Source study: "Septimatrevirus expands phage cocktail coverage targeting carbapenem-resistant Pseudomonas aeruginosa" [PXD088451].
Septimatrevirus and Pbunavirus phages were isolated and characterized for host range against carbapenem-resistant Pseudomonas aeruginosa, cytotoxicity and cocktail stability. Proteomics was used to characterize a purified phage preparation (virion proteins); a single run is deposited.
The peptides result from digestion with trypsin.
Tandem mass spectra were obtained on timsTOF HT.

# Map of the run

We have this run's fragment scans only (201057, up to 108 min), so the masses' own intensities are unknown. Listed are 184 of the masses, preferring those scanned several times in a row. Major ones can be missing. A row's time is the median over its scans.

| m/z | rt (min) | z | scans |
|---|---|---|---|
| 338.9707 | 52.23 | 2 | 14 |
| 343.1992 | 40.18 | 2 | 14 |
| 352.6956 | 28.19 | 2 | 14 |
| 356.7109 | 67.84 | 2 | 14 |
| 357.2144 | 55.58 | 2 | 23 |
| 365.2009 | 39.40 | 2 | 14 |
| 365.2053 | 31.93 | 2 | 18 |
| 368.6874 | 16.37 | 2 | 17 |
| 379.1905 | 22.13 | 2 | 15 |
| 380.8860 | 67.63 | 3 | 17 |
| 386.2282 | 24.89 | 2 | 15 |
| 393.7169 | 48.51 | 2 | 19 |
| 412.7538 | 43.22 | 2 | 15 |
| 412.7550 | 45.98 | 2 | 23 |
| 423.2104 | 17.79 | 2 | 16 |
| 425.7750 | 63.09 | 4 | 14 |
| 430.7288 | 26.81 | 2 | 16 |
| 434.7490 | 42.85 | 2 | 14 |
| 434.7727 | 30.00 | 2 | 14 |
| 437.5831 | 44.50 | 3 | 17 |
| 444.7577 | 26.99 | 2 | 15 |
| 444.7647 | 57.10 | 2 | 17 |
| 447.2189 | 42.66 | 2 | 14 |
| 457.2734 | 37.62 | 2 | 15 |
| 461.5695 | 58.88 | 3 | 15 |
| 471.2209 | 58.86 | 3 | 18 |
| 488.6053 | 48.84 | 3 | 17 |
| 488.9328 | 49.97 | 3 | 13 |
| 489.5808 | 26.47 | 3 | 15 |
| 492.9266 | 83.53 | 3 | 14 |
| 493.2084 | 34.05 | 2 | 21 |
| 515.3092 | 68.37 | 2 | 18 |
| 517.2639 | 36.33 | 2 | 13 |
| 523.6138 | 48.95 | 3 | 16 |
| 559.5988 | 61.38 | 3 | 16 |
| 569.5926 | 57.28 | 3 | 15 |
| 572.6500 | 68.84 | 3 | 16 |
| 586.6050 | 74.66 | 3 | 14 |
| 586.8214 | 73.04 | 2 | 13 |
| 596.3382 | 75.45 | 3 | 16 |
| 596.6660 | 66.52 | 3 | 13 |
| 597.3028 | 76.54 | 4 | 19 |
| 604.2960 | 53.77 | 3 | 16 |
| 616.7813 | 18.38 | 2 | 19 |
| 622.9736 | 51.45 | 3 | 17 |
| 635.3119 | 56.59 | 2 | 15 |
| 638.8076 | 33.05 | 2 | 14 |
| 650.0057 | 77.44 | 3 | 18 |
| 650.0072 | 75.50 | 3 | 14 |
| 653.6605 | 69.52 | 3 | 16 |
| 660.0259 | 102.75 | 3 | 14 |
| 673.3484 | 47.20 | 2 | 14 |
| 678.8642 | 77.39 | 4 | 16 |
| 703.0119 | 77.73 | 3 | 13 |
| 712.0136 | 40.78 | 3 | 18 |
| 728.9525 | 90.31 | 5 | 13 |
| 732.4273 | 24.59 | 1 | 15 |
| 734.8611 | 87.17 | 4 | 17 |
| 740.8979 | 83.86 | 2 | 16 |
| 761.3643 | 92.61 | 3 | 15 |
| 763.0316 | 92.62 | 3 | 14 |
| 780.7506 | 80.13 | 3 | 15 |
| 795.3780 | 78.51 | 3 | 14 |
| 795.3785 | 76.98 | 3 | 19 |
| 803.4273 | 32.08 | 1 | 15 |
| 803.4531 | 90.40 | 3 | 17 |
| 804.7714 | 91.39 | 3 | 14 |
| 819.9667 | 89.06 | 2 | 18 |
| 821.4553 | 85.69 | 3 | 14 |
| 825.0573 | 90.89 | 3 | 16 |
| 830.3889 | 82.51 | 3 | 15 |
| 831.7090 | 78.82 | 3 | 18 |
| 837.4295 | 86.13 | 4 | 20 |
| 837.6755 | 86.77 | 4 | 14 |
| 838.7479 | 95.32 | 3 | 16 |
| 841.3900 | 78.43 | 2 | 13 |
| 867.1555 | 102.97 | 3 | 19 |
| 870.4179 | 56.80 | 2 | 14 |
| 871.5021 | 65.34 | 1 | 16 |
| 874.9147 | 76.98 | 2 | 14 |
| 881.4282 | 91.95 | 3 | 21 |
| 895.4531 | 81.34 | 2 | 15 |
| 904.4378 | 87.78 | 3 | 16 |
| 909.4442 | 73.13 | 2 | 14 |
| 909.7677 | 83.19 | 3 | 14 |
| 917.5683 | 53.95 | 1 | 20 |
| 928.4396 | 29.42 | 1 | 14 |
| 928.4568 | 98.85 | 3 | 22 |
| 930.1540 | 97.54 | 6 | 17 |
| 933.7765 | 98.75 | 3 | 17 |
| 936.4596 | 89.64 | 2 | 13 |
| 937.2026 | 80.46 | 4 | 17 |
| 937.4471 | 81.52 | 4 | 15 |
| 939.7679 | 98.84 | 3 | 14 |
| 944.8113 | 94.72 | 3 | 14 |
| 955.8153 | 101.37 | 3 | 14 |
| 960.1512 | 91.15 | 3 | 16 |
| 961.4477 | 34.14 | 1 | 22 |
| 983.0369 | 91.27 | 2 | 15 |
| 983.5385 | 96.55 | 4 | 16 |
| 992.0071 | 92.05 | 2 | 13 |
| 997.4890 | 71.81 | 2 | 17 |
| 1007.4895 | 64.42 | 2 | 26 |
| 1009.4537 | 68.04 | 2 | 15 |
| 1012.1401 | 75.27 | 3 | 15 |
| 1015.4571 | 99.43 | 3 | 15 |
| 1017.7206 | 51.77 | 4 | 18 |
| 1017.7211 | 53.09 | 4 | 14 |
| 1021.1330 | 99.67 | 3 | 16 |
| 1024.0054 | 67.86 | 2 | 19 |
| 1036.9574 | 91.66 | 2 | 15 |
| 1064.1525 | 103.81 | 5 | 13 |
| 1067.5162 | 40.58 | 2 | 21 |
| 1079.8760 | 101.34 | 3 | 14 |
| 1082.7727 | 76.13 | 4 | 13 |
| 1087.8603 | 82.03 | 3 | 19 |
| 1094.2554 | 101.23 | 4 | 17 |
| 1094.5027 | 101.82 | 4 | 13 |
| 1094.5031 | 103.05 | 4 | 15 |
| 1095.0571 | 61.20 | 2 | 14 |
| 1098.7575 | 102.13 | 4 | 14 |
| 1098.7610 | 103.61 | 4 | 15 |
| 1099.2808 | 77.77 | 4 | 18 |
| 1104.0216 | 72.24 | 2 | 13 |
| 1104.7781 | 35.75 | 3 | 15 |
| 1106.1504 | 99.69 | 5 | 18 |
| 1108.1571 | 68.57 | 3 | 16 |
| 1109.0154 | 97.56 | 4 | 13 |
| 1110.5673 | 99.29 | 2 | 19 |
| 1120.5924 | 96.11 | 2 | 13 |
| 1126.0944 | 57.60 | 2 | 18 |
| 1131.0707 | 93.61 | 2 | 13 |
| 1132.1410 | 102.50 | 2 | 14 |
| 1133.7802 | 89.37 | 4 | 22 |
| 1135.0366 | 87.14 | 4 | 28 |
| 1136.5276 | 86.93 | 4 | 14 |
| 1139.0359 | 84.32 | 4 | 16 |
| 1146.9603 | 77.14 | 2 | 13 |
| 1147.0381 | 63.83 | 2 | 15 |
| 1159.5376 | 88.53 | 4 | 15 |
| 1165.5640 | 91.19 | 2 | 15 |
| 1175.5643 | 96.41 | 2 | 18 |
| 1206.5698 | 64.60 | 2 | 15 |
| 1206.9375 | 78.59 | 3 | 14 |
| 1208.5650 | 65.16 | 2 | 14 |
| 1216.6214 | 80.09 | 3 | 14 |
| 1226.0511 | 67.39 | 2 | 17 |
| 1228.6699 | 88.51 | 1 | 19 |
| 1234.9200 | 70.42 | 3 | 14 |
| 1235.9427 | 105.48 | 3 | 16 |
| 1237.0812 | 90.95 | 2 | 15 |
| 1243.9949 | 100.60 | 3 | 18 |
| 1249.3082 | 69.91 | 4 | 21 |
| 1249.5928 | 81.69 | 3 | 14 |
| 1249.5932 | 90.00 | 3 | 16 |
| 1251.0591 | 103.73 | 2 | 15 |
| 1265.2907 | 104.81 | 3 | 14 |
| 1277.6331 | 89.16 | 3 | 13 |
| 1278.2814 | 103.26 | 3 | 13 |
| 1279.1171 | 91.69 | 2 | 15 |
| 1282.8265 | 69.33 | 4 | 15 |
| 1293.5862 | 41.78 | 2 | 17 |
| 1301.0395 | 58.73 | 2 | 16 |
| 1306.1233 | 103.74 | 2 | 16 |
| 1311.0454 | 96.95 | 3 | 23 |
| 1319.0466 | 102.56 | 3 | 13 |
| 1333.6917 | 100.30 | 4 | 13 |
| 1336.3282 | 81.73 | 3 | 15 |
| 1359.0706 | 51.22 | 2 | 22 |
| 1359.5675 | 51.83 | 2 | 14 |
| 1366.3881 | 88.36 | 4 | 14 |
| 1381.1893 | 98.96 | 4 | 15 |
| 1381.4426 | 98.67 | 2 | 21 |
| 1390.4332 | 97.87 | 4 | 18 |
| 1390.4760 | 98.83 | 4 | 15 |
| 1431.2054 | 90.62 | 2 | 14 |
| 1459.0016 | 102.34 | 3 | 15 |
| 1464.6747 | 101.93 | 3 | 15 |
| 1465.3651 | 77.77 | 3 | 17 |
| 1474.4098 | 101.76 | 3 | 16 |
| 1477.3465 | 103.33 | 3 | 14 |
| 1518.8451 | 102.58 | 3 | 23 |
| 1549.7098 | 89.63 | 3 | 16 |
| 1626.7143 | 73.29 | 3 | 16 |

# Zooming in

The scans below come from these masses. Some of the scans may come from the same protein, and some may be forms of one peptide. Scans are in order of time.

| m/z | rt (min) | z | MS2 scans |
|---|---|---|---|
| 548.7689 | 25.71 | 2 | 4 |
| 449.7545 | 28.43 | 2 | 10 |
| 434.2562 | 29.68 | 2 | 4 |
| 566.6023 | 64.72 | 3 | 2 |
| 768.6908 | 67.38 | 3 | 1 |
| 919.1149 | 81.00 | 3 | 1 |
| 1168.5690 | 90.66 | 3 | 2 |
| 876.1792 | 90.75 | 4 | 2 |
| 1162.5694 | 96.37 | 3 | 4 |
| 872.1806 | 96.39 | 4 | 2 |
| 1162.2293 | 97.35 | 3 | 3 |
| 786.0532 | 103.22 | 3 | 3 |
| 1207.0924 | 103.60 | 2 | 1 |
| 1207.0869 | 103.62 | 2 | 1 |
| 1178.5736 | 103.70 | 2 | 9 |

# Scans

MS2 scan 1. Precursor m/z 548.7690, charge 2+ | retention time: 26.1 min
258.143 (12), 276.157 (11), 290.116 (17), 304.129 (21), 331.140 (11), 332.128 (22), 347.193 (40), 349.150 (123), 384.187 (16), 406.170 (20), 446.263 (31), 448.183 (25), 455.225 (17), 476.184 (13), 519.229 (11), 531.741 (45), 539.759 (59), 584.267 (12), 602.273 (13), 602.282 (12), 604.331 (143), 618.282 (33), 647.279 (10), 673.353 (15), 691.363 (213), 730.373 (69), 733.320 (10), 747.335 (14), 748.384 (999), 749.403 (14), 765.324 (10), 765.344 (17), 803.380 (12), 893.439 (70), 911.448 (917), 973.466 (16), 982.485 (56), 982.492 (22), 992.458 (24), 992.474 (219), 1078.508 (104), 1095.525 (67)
Candidates:
- NAYGSGTVAEK - very strong
Source protein: Major capsid protein (S3_011, A0A3S8G5Y1, Pseudomonas phage vB_PaeS_SCUT-S3)
Matched peaks: y2 276.157 | y3 347.193 | y4 446.263 | y6 604.331 | y7 691.363 | y8 748.384 | y9 911.448 | y10 982.485 | b3 349.150 | b4 406.170 | y2-H2O 258.143 | y7-H2O 673.353 | y8-H2O 730.373 | y9-H2O 893.439 | b3-H2O 331.140 | b3-NH3 332.128 | b8-NH3 733.320 | precursor-H2O++ 539.759

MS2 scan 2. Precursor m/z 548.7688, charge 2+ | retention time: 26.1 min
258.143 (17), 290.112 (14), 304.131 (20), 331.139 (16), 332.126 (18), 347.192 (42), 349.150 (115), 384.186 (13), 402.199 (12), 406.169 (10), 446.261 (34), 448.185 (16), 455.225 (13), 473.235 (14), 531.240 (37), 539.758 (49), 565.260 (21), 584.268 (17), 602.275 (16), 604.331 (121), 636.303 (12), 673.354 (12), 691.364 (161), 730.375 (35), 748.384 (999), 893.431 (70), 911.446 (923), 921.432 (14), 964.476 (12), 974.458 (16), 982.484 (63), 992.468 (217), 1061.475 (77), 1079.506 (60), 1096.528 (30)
The same precursor as scan 1 and at about the same time. Recurring here: scan 1's b4, y3, y4, y6, y7, y8, y9 and y10.
Candidates:
- NAYGSGTVAEK - very strong
Source protein: Major capsid protein (S3_011, A0A3S8G5Y1, Pseudomonas phage vB_PaeS_SCUT-S3)
Matched peaks: y3 347.192 | y4 446.261 | y6 604.331 | y7 691.364 | y8 748.384 | y9 911.446 | y10 982.484 | b3 349.150 | b4 406.169 | y2-H2O 258.143 | y7-H2O 673.354 | y8-H2O 730.375 | y9-H2O 893.431 | y10-H2O 964.476 | b3-H2O 331.139 | b3-NH3 332.126 | precursor-H2O++ 539.758 | precursor 1096.528

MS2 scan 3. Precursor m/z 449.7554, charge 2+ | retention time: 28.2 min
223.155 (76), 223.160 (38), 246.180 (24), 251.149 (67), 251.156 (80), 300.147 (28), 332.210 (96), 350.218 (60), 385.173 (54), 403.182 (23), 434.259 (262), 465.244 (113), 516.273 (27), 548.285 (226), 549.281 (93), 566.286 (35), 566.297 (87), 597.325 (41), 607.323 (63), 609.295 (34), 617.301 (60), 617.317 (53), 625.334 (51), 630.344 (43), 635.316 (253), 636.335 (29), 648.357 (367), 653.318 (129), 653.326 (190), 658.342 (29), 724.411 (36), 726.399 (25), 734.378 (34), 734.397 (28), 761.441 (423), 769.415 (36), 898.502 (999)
Candidates:
- HLVDTSVK - very strong
Source protein: Major capsid protein (S3_011, A0A3S8G5Y1, Pseudomonas phage vB_PaeS_SCUT-S3)
Matched peaks: y2 246.180 | y4 434.259 | y5 549.281 | y6 648.357 | y7 761.441 | b2 251.149 | b3 350.218 | b4 465.244 | b5 566.297 | b6 653.326 | y6-H2O 630.344 | b3-H2O 332.210 | b5-H2O 548.285 | b6-H2O 635.316 | b7-H2O 734.378 | a2 223.155 | a6 625.334 | precursor 898.502 | internal VDTS 403.182

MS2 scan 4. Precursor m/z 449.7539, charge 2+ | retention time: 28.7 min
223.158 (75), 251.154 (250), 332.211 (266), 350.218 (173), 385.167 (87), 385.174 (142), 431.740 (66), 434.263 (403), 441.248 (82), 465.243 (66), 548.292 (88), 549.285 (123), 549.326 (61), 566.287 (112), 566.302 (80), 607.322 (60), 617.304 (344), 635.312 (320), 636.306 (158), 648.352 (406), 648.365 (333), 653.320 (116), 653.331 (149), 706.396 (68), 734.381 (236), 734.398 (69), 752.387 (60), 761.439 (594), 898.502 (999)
Same precursor as scan 3. Recurring here: that scan's b3, b4, b5, b6, y4, y5, y6 and y7.
Candidates:
- HLVDTSVK - very strong
Source protein: Major capsid protein (S3_011, A0A3S8G5Y1, Pseudomonas phage vB_PaeS_SCUT-S3)
Matched peaks: y4 434.263 | y5 549.285 | y6 648.352 | y7 761.439 | b2 251.154 | b3 350.218 | b4 465.243 | b5 566.287 | b6 653.320 | b7 752.387 | b3-H2O 332.211 | b5-H2O 548.292 | b6-H2O 635.312 | b7-H2O 734.381 | a2 223.158

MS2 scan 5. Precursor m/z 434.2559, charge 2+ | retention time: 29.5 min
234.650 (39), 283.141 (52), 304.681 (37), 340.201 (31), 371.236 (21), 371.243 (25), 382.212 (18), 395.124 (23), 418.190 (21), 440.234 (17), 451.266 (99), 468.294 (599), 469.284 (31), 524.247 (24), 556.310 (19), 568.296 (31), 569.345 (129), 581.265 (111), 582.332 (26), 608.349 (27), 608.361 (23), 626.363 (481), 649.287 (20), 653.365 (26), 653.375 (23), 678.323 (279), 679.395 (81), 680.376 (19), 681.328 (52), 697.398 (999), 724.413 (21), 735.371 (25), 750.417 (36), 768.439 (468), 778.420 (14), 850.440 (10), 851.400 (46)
Candidates:
- VAAGTPPVR - very strong
Source protein: Major capsid protein (S3_011, A0A3S8G5Y1, Pseudomonas phage vB_PaeS_SCUT-S3)
Matched peaks: y3 371.243 | y4 468.294 | y4++ 234.650 | y5 569.345 | y6 626.363 | y7 697.398 | y8 768.439 | y4-NH3 451.266 | y6-H2O 608.349 | y6-H2O++ 304.681 | y7-H2O 679.395 | y7-NH3 680.376 | y7-H2O++ 340.201 | y8-H2O 750.417 | b5-H2O 382.212

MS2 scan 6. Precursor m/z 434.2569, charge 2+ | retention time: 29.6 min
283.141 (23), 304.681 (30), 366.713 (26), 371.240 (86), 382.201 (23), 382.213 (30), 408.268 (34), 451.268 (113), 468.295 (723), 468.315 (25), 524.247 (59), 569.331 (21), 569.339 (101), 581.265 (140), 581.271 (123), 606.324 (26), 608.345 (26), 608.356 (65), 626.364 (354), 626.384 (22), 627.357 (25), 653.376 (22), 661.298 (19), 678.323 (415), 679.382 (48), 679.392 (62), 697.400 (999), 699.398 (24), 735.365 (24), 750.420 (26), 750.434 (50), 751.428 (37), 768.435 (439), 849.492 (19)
Same precursor as scan 5 and at about the same time. Shared peaks include that scan's y3, y4, y5, y6, y7 and y8.
Candidates:
- VAAGTPPVR - very strong
Source protein: Major capsid protein (S3_011, A0A3S8G5Y1, Pseudomonas phage vB_PaeS_SCUT-S3)
Matched peaks: y3 371.240 | y4 468.295 | y5 569.339 | y6 626.364 | y7 697.400 | y8 768.435 | y4-NH3 451.268 | y6-H2O 608.356 | y6-H2O++ 304.681 | y7-H2O 679.392 | y8-H2O 750.420 | b5-H2O 382.213

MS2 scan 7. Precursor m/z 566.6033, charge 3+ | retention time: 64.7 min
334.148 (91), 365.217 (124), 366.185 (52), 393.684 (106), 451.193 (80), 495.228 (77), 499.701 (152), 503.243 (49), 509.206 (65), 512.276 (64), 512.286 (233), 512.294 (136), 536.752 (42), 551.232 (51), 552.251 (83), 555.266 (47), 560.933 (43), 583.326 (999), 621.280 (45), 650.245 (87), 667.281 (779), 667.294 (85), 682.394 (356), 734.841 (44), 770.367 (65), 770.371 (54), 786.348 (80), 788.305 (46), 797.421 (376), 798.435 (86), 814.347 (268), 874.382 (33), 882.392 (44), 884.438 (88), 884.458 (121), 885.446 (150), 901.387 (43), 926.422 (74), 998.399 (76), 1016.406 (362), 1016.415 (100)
Candidates:
- SAAHQGDFSDVAFFAK - very strong
Source protein: Major capsid protein (S3_011, A0A3S8G5Y1, Pseudomonas phage vB_PaeS_SCUT-S3)
Matched peaks: y3 365.217 | y4 512.286 | y5 583.326 | y6 682.394 | y7 797.421 | y8 884.458 | y13++ 734.841 | y14++ 770.367 | b5 495.228 | b6 552.251 | b7 667.281 | b7++ 334.148 | b8 814.347 | b9 901.387 | b9++ 451.193 | b10 1016.406 | b13++ 667.294 | b7-NH3 650.245 | b10-H2O 998.399 | b10-H2O++ 499.701 | a8 786.348 | precursor-NH3+++ 560.933

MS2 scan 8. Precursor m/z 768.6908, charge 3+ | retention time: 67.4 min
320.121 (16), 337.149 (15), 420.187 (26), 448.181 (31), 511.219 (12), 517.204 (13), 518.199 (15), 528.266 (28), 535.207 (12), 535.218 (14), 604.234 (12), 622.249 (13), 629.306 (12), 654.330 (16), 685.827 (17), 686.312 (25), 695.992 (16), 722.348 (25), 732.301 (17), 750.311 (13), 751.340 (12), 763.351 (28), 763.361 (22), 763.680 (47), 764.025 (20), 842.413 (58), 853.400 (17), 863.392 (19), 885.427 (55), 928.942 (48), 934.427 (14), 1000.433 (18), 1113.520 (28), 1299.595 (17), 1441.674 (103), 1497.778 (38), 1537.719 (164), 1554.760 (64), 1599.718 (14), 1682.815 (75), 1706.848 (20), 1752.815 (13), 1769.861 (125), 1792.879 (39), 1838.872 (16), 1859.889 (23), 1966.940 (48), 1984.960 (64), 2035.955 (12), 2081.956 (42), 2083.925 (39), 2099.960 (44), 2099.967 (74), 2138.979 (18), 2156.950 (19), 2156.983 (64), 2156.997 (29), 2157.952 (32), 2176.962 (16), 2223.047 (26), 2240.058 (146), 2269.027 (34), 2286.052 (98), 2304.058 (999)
Candidates:
- FGDQSAQIAAWIM[Dioxidation]HSTPM[Oxidation]HK - very weak
- FGDQSAQIAAW[Dioxidation]IMHSTPM[Oxidation]HK - very weak
Positional isomers that this scan does not fully resolve.
Source protein: Major capsid protein (S3_011, A0A3S8G5Y1, Pseudomonas phage vB_PaeS_SCUT-S3), if the peptide is right
Matched peaks (top candidate): y4 528.266 | y5 629.306 | y7 853.400 | y15 1769.861 | y15++ 885.427 | y16++ 928.942 | y17 1984.960 | y18 2099.967 | y19 2156.983 | b3 320.121 | b4 448.181 | b5 535.218 | b19 2157.952 | y15-NH3 1752.815 | y16-CH4SO 1792.879 | y16-H2O 1838.872 | y17-H2O 1966.940 | y18-H2O 2081.956 | y19-H2O 2138.979 | b5-H2O 517.204 | a4 420.187 | precursor 2304.058

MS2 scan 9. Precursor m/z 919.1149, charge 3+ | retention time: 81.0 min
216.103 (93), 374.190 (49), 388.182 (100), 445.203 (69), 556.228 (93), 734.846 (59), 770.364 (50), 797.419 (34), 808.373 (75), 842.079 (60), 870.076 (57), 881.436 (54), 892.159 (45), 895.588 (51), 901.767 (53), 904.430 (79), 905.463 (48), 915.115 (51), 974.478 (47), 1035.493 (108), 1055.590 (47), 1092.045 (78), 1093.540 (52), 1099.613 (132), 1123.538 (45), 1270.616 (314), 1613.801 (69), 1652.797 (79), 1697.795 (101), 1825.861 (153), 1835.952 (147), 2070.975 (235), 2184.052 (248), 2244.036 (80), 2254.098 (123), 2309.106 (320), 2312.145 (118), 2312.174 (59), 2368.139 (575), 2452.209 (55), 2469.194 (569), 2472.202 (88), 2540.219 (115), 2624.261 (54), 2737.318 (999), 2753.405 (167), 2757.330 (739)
Against scan 7, this peptide measures about 1057.53 Da heavier. Shared peaks include that scan's y7, y13++ and y14++.
Candidates:
- NTATGGAIMLQSAAHQGDFSDVAFFAK - very strong
Source protein: Major capsid protein (S3_011, A0A3S8G5Y1, Pseudomonas phage vB_PaeS_SCUT-S3)
Matched peaks: y7 797.419 | y13++ 734.846 | y14++ 770.364 | y16 1697.795 | y17 1825.861 | y19++ 1035.493 | y21 2254.098 | y23 2368.139 | y24 2469.194 | y25 2540.219 | y25++ 1270.616 | b4 388.182 | b5 445.203 | b23 2244.036 | y17-H2O++ 904.430 | y26-NH3 2624.261

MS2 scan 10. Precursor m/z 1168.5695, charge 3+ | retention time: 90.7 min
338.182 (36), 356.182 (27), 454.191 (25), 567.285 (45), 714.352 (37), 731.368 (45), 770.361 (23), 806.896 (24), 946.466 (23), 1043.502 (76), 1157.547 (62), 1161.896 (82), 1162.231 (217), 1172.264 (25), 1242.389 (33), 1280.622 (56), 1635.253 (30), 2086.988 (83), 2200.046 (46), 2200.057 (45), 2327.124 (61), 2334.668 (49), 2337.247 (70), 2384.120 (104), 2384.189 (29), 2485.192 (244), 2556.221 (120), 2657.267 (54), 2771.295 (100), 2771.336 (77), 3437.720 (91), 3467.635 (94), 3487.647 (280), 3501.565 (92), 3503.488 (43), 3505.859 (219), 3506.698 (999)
Candidates:
- QQVDLFNTATGGAIM[Oxidation]LQSAAHQGDFSDVAFFAK with an M+2 precursor - strong
Source protein: Major capsid protein (S3_011, A0A3S8G5Y1, Pseudomonas phage vB_PaeS_SCUT-S3)
Matched peaks: y14++ 770.361 | y19++ 1043.502 | y22 2327.124 | y23 2384.120 | y24 2485.192 | y25 2556.221 | y26 2657.267 | y27 2771.295 | b6 731.368 | b8 946.466 | b3-H2O 338.182 | b4-NH3 454.191 | b5-NH3 567.285 | b6-NH3 714.352 | b11-H2O 1157.547 | precursor-H2O+++ 1161.896 | precursor-NH3+++ 1162.231

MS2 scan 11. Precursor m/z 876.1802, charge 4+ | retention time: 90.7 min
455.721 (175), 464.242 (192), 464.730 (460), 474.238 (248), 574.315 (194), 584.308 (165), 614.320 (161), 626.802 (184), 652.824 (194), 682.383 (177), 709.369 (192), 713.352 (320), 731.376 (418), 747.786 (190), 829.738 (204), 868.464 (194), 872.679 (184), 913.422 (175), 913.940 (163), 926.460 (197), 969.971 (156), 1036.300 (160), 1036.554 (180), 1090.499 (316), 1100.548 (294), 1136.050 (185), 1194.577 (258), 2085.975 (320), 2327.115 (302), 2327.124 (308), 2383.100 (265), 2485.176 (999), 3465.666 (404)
Candidates:
- QQVDLFNTATGGAIM[Oxidation]LQSAAHQGDFSDVAFFAK - strong
Source protein: Major capsid protein (S3_011, A0A3S8G5Y1, Pseudomonas phage vB_PaeS_SCUT-S3)
Matched peaks: y6 682.383 | y17++ 913.422 | y18++ 969.971 | y19 2085.975 | y22 2327.115 | y24 2485.176 | b5 584.308 | b6 731.376 | b6-H2O 713.352 | b10-H2O 1100.548

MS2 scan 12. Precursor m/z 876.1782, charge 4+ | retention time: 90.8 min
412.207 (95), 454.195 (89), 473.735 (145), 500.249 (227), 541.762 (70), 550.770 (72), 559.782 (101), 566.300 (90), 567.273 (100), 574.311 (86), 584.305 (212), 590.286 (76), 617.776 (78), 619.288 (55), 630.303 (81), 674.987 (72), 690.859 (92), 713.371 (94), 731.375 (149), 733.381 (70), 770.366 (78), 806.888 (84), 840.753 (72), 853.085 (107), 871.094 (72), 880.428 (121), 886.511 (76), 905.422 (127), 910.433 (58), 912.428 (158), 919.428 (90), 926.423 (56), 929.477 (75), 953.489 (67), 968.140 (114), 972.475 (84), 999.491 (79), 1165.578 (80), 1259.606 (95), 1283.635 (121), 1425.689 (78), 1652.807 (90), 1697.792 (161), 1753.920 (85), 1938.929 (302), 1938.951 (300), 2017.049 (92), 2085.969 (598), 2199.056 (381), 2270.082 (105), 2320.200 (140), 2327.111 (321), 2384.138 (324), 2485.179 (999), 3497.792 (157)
The same precursor as scan 11 and at about the same time. Shared peaks include scan 11's b5, b6, y19, y22 and y24.
Candidates:
- QQVDLFNTATGGAIM[Oxidation]LQSAAHQGDFSDVAFFAK - strong
Source protein: Major capsid protein (S3_011, A0A3S8G5Y1, Pseudomonas phage vB_PaeS_SCUT-S3)
Matched peaks: y14++ 770.366 | y16 1697.792 | y18 1938.929 | y19 2085.969 | y20 2199.056 | y21 2270.082 | y22 2327.111 | y23 2384.138 | y24 2485.179 | b5 584.305 | b6 731.375 | b4-NH3 454.195 | b5-NH3 567.273 | b9-H2O 999.491

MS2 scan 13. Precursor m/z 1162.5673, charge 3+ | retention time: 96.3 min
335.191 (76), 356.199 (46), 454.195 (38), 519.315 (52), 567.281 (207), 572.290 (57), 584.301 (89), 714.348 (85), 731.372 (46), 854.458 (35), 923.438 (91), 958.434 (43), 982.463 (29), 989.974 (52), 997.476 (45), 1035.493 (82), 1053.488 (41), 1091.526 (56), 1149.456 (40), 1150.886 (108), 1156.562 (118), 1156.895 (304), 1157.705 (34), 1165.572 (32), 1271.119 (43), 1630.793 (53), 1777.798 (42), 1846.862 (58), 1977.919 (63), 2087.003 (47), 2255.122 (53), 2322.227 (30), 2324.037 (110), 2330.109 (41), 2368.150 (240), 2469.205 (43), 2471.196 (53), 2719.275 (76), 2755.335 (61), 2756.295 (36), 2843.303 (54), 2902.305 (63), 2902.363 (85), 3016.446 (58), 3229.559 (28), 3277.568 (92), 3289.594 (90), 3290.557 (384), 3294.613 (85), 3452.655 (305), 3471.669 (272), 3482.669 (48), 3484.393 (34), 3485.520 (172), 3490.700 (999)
Relative to scan 12, this peptide measures about 16.00 Da lighter. Recurring here: that scan's b5 and b6. Moved by the same mass: that scan's y23 to 2368.150, y24 to 2469.205.
Candidates:
- QQVDLFNTATGGAIMLQSAAHQGDFSDVAFFAK - weak
Source protein: Major capsid protein (S3_011, A0A3S8G5Y1, Pseudomonas phage vB_PaeS_SCUT-S3), if the peptide is right
Matched peaks: y19++ 1035.493 | y23 2368.150 | y24 2469.205 | y27 2755.335 | y28 2902.363 | y31 3229.559 | b3 356.199 | b5 584.301 | b6 731.372 | b4-NH3 454.195 | b5-NH3 567.281 | b6-NH3 714.348 | precursor-H2O+++ 1156.562 | precursor-NH3+++ 1156.895

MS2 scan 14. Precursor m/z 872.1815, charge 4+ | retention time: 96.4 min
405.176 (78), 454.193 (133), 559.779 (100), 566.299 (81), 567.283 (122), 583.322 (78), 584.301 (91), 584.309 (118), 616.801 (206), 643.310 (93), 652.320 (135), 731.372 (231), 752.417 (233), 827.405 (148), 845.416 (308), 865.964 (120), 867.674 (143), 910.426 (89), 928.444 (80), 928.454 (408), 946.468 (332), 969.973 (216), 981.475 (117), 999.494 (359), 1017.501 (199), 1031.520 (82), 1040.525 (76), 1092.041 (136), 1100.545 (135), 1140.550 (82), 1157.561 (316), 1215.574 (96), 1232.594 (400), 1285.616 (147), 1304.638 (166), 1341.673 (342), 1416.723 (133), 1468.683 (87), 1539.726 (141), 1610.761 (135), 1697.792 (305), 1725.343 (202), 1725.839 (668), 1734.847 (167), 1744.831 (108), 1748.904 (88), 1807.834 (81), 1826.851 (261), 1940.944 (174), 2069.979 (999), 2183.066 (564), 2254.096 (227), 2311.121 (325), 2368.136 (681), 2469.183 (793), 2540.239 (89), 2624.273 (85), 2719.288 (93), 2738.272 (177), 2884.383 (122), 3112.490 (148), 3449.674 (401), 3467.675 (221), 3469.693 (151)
Compared with scan 12, the neutral mass is about 15.99 Da lighter. Shared peaks include that scan's b5, b6 and y16. Moved by the same mass: scan 12's y19 to 2069.979, y20 to 2183.066, y21 to 2254.096, y22 to 2311.121, y23 to 2368.136.
Candidates:
- QQVDLFNTATGGAIMLQSAAHQGDFSDVAFFAK - very strong
Source protein: Major capsid protein (S3_011, A0A3S8G5Y1, Pseudomonas phage vB_PaeS_SCUT-S3)
Matched peaks: y5 583.322 | y9 1031.520 | y13 1468.683 | y14 1539.726 | y15 1610.761 | y16 1697.792 | y18++ 969.973 | y19 2069.979 | y20 2183.066 | y20++ 1092.041 | y21 2254.096 | y22 2311.121 | y23 2368.136 | y24 2469.183 | y25 2540.239 | b5 584.301 | b6 731.372 | b7 845.416 | b8 946.468 | b9 1017.501 | b12 1232.594 | b14 1416.723 | y17-H2O 1807.834 | y26-NH3 2624.273 | y27-NH3 2738.272 | y28-H2O 2884.383 | y30-H2O 3112.490 | b4-NH3 454.193 | b5-H2O 566.299 | b5-NH3 567.283 | b7-H2O 827.405 | b8-H2O 928.454 | b9-H2O 999.494 | b10-H2O 1100.545 | b11-H2O 1157.561 | b12-NH3 1215.574 | b13-H2O 1285.616 | precursor-H2O++++ 867.674

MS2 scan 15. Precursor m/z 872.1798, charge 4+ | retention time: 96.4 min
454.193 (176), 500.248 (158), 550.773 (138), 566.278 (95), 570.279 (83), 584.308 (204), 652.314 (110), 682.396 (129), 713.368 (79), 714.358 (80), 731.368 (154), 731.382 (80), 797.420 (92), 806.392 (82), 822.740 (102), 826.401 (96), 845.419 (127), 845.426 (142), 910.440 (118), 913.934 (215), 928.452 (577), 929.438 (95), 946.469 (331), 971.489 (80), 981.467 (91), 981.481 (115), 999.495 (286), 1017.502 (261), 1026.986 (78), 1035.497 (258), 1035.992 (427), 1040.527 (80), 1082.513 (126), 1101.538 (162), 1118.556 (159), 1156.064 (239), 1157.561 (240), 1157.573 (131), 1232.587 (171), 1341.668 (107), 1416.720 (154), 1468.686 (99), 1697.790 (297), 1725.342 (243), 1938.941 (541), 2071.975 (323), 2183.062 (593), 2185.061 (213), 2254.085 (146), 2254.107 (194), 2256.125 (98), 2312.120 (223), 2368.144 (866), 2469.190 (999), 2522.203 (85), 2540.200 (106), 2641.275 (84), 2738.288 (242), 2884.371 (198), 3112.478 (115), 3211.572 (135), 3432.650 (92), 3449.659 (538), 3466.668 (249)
Same precursor as scan 14 and at about the same time. The peaks in common include scan 14's b14, y13, y16, y20, y21, y23, y24 and y25.
Candidates:
- QQVDLFNTATGGAIMLQSAAHQGDFSDVAFFAK - strong
Source protein: Major capsid protein (S3_011, A0A3S8G5Y1, Pseudomonas phage vB_PaeS_SCUT-S3)
Matched peaks: y6 682.396 | y7 797.420 | y13 1468.686 | y16 1697.790 | y18 1938.941 | y19++ 1035.497 | y20 2183.062 | y21 2254.085 | y22++ 1156.064 | y23 2368.144 | y24 2469.190 | y25 2540.200 | y26 2641.275 | b5 584.308 | b6 731.368 | b7 845.419 | b8 946.469 | b9 1017.502 | b10 1118.556 | b12 1232.587 | b14 1416.720 | y19-NH3++ 1026.986 | y25-H2O 2522.203 | y27-NH3 2738.288 | y28-H2O 2884.371 | y30-H2O 3112.478 | y31-H2O 3211.572 | b4-NH3 454.193 | b6-H2O 713.368 | b6-NH3 714.358 | b8-H2O 928.452 | b8-NH3 929.438 | b9-H2O 999.495 | b10-NH3 1101.538 | b11-H2O 1157.561 | y19++ isotope 1035.992

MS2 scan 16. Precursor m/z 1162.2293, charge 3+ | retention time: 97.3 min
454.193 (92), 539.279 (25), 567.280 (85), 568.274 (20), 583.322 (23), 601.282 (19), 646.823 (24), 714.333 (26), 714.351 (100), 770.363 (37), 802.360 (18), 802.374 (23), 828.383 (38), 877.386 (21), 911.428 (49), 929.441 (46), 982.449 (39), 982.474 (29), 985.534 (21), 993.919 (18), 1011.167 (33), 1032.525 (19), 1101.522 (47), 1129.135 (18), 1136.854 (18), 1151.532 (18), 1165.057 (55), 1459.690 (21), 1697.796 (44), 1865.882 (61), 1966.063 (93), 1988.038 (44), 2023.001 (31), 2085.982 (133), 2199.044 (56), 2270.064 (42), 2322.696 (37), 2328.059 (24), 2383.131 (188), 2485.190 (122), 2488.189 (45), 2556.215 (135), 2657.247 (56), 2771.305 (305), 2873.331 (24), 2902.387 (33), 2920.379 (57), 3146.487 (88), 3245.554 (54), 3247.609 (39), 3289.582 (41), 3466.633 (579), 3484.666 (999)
Against scan 12, this peptide measures about 17.02 Da lighter. The peaks in common include that scan's y14++, y16, y19, y20, y21 and y24. Shifted by that mass: that scan's b5 to 567.280, b6 to 714.351.
Candidates:
- [Gln->pyro-Glu]-QQVDLFNTATGGAIM[Oxidation]LQSAAHQGDFSDVAFFAK - strong
Source protein: Major capsid protein (S3_011, A0A3S8G5Y1, Pseudomonas phage vB_PaeS_SCUT-S3)
Matched peaks: y5 583.322 | y14++ 770.363 | y16 1697.796 | y19 2085.982 | y20 2199.044 | y21 2270.064 | y24 2485.190 | y25 2556.215 | y26 2657.247 | y27 2771.305 | y28++ 1459.690 | y30 3146.487 | y31 3245.554 | b4 454.193 | b5 567.280 | b6 714.351 | b7 828.383 | b8 929.441 | b10 1101.522 | b28 2902.387 | b8-H2O 911.428 | b9-H2O 982.474 | a5 539.279 | precursor 3484.666

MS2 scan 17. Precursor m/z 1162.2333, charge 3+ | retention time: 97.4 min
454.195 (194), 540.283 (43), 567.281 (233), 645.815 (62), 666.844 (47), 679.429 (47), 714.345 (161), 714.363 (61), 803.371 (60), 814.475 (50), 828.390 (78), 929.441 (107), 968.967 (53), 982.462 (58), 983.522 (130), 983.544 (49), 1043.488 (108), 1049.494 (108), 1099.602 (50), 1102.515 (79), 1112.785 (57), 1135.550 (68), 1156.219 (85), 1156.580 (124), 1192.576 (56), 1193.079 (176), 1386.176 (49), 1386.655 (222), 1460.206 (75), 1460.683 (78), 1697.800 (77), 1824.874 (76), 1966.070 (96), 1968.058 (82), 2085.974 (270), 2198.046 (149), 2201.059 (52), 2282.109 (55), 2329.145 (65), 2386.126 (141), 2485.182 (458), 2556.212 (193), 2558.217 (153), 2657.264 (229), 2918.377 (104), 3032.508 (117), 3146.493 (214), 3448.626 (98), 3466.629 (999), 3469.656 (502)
The same precursor as scan 16 and at about the same time. Shared peaks include that scan's b7, b8, y16, y19, y24, y25, y26 and y30.
Candidates:
- [Gln->pyro-Glu]-QQVDLFNTATGGAIM[Oxidation]LQSAAHQGDFSDVAFFAK - strong
Source protein: Major capsid protein (S3_011, A0A3S8G5Y1, Pseudomonas phage vB_PaeS_SCUT-S3)
Matched peaks: y16 1697.800 | y19 2085.974 | y19++ 1043.488 | y21++ 1135.550 | y23++ 1192.576 | y24 2485.182 | y25 2556.212 | y26 2657.264 | y27++ 1386.176 | y28 2918.377 | y30 3146.493 | b4 454.195 | b5 567.281 | b6 714.345 | b7 828.390 | b8 929.441 | b22 2282.109 | b9-H2O 982.462 | precursor-H2O+++ 1156.219

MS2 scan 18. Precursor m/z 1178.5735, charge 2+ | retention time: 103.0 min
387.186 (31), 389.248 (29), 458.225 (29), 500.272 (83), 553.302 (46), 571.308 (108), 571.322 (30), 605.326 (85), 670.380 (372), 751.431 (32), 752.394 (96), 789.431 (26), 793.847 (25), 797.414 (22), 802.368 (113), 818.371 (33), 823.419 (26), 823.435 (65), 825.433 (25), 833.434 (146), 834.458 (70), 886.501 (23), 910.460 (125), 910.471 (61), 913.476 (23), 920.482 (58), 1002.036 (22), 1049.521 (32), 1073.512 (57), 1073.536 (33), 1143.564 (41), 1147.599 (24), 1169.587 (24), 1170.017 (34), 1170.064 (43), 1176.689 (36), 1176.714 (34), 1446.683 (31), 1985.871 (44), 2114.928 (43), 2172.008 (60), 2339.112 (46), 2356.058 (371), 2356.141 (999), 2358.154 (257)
Candidates:
- ALSDLAVYSEYAYSAFSETLR - very strong
Source protein: Major capsid protein (S3_011, A0A3S8G5Y1, Pseudomonas phage vB_PaeS_SCUT-S3)
Matched peaks: y3 389.248 | y5 605.326 | y6 752.394 | y7 823.435 | y8 910.460 | y9 1073.536 | y19 2172.008 | b4 387.186 | b5 500.272 | b6 571.308 | b7 670.380 | b8 833.434 | b9 920.482 | b10 1049.521 | b13 1446.683 | b6-H2O 553.302 | precursor-H2O++ 1169.587 | precursor-NH3++ 1170.064 | precursor 2356.141

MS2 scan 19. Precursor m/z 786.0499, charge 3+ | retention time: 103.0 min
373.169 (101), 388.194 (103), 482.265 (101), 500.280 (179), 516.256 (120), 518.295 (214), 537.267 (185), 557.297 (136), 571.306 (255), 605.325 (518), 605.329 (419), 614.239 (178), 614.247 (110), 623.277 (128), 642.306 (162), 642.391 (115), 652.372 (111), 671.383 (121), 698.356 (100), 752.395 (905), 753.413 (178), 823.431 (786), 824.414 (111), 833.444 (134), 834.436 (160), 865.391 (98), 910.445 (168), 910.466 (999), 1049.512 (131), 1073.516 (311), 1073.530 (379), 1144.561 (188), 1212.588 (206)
Same neutral mass as scan 18, in a different charge state and at about the same time. Recurring here: that scan's b6, b8, b10, y5, y6, y7, y8 and y9.
Candidates:
- ALSDLAVYSEYAYSAFSETLR - very strong
Source protein: Major capsid protein (S3_011, A0A3S8G5Y1, Pseudomonas phage vB_PaeS_SCUT-S3)
Matched peaks: y4 518.295 | y5 605.325 | y6 752.395 | y7 823.431 | y8 910.466 | y9 1073.530 | y9++ 537.267 | y10 1144.561 | b5 500.280 | b6 571.306 | b8 833.444 | b10 1049.512 | b11 1212.588 | b5-H2O 482.265 | b7-H2O 652.372

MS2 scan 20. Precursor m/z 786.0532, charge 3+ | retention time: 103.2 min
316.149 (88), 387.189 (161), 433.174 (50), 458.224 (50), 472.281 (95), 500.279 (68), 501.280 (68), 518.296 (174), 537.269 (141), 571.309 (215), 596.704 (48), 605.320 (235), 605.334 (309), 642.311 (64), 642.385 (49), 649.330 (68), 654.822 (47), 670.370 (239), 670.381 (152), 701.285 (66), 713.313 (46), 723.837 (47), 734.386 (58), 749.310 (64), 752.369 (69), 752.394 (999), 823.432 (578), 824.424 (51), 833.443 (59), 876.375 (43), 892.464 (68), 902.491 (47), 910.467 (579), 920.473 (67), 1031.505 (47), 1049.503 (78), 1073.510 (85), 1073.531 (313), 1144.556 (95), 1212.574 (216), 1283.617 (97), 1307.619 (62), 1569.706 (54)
Same neutral mass as scan 18, in a different charge state and at about the same time. Recurring here: that scan's b8, b9, b10, y5, y6, y7, y8 and y9.
Candidates:
- ALSDLAVYSEYAYSAFSETLR - very strong
Source protein: Major capsid protein (S3_011, A0A3S8G5Y1, Pseudomonas phage vB_PaeS_SCUT-S3)
Matched peaks: y4 518.296 | y5 605.320 | y6 752.394 | y7 823.432 | y8 910.467 | y9 1073.531 | y9++ 537.269 | y10 1144.556 | y11 1307.619 | b4 387.189 | b5 500.279 | b6 571.309 | b7 670.381 | b8 833.443 | b9 920.473 | b10 1049.503 | b11 1212.574 | b12 1283.617 | y6-H2O 734.386 | y8-H2O 892.464 | b10-H2O 1031.505 | a5 472.281 | a7 642.385 | internal LSD 316.149

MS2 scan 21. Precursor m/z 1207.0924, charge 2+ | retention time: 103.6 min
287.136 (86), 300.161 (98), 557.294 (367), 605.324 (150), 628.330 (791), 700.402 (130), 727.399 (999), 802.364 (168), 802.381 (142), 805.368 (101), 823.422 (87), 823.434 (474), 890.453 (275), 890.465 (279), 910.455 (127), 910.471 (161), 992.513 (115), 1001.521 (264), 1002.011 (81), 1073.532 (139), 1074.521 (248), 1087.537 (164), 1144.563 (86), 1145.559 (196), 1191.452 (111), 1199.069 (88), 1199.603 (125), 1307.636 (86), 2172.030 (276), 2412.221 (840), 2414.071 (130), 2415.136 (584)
Compared with scan 20, this peptide measures about 57.03 Da heavier. The peaks in common include that scan's y5, y7, y8, y9, y10 and y11. Shifted by that mass: that scan's b6 to 628.330, b7 to 727.399, b8 to 890.465.
Candidates:
- [Carbamidomethyl]-ALSDLAVYSEYAYSAFSETLR - moderate
Source protein: Major capsid protein (S3_011, A0A3S8G5Y1, Pseudomonas phage vB_PaeS_SCUT-S3), if the peptide is right
Matched peaks: y5 605.324 | y7 823.434 | y8 910.455 | y9 1073.532 | y10 1144.563 | y11 1307.636 | y19 2172.030 | b5 557.294 | b6 628.330 | b7 727.399 | b8 890.465

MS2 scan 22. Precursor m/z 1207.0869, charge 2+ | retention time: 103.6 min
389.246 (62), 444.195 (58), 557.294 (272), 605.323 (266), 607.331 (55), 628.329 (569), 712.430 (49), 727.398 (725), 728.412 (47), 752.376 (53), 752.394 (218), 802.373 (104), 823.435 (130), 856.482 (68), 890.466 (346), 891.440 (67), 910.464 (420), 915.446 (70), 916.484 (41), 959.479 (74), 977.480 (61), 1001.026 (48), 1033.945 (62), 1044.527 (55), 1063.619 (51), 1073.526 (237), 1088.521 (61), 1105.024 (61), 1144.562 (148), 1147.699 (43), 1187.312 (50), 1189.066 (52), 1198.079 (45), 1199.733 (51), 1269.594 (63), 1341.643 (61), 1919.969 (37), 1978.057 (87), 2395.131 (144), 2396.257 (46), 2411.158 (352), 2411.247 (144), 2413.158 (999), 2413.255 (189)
Against scan 20, this peptide measures about 57.02 Da heavier. Shared peaks include that scan's y5, y6, y7, y8, y9 and y10. Moved by the same mass: that scan's b5 to 557.294, b6 to 628.329, b7 to 727.398, b8 to 890.466, b11 to 1269.594.
Candidates:
- [Carbamidomethyl]-ALSDLAVYSEYAYSAFSETLR - moderate
Source protein: Major capsid protein (S3_011, A0A3S8G5Y1, Pseudomonas phage vB_PaeS_SCUT-S3), if the peptide is right
Matched peaks: y3 389.246 | y5 605.323 | y6 752.394 | y7 823.435 | y8 910.464 | y9 1073.526 | y10 1144.562 | b5 557.294 | b6 628.329 | b7 727.398 | b8 890.466 | b11 1269.594 | b9-H2O 959.479 | b10-H2O 1088.521 | precursor-H2O++ 1198.079 | precursor 2413.158

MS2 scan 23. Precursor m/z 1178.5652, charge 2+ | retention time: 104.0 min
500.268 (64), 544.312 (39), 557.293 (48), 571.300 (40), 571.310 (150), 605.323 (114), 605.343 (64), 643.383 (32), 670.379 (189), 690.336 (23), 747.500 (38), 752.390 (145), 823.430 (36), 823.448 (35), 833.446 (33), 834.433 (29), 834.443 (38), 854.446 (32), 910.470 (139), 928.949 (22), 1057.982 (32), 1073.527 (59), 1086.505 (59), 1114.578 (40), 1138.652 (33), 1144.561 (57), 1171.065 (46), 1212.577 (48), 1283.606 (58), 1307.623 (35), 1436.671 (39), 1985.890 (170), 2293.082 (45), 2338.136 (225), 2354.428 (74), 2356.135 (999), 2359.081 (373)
Same neutral mass as scan 19, at another charge. Shared peaks include scan 19's b8, b11, y5, y6, y7, y8, y9 and y10.
Candidates:
- ALSDLAVYSEYAYSAFSETLR - strong
Source protein: Major capsid protein (S3_011, A0A3S8G5Y1, Pseudomonas phage vB_PaeS_SCUT-S3)
Matched peaks: y5 605.323 | y6 752.390 | y7 823.430 | y8 910.470 | y9 1073.527 | y10 1144.561 | y11 1307.623 | y12 1436.671 | y16++ 928.949 | y19++ 1086.505 | b5 500.268 | b6 571.310 | b7 670.379 | b8 833.446 | b11 1212.577 | b12 1283.606 | precursor 2356.135

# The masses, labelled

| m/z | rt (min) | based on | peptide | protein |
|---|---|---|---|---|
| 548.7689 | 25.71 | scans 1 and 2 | NAYGSGTVAEK | Major capsid protein (A0A3S8G5Y1) |
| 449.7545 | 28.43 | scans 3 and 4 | HLVDTSVK | Major capsid protein (A0A3S8G5Y1) |
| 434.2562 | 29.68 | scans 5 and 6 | VAAGTPPVR | Major capsid protein (A0A3S8G5Y1) |
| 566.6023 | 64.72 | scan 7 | SAAHQGDFSDVAFFAK | Major capsid protein (A0A3S8G5Y1) |
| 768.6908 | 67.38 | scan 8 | FGDQSAQIAAWIM[Dioxidation]HSTPM[Oxidation]HK (only a guess) | Major capsid protein (A0A3S8G5Y1), if the peptide is right |
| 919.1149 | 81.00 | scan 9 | NTATGGAIMLQSAAHQGDFSDVAFFAK | Major capsid protein (A0A3S8G5Y1) |
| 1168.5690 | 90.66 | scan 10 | QQVDLFNTATGGAIM[Oxidation]LQSAAHQGDFSDVAFFAK with an M+2 precursor | Major capsid protein (A0A3S8G5Y1) |
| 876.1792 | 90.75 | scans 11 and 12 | QQVDLFNTATGGAIM[Oxidation]LQSAAHQGDFSDVAFFAK | Major capsid protein (A0A3S8G5Y1) |
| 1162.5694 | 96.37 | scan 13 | QQVDLFNTATGGAIMLQSAAHQGDFSDVAFFAK (uncertain) | Major capsid protein (A0A3S8G5Y1), if the peptide is right |
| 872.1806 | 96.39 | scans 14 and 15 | QQVDLFNTATGGAIMLQSAAHQGDFSDVAFFAK | Major capsid protein (A0A3S8G5Y1) |
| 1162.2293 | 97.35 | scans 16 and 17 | [Gln->pyro-Glu]-QQVDLFNTATGGAIM[Oxidation]LQSAAHQGDFSDVAFFAK | Major capsid protein (A0A3S8G5Y1) |
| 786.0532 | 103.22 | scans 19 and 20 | ALSDLAVYSEYAYSAFSETLR | Major capsid protein (A0A3S8G5Y1) |
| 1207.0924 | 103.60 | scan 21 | [Carbamidomethyl]-ALSDLAVYSEYAYSAFSETLR (uncertain) | Major capsid protein (A0A3S8G5Y1), if the peptide is right |
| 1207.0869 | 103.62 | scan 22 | [Carbamidomethyl]-ALSDLAVYSEYAYSAFSETLR (uncertain) | Major capsid protein (A0A3S8G5Y1), if the peptide is right |
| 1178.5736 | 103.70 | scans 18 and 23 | ALSDLAVYSEYAYSAFSETLR | Major capsid protein (A0A3S8G5Y1) |

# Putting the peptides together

- Scans 1, 2, 3, 4, 5, 6, 7, 9, 10, 11, 12, 14, 15, 16, 17, 18, 19, 20 and 23: 7 peptides of Major capsid protein (S3_011, A0A3S8G5Y1, Pseudomonas phage vB_PaeS_SCUT-S3). These scans cover residues 2-55, 65-75 and 79-95 of its 324 residues. Scans 8, 13, 21 and 22 may belong here too.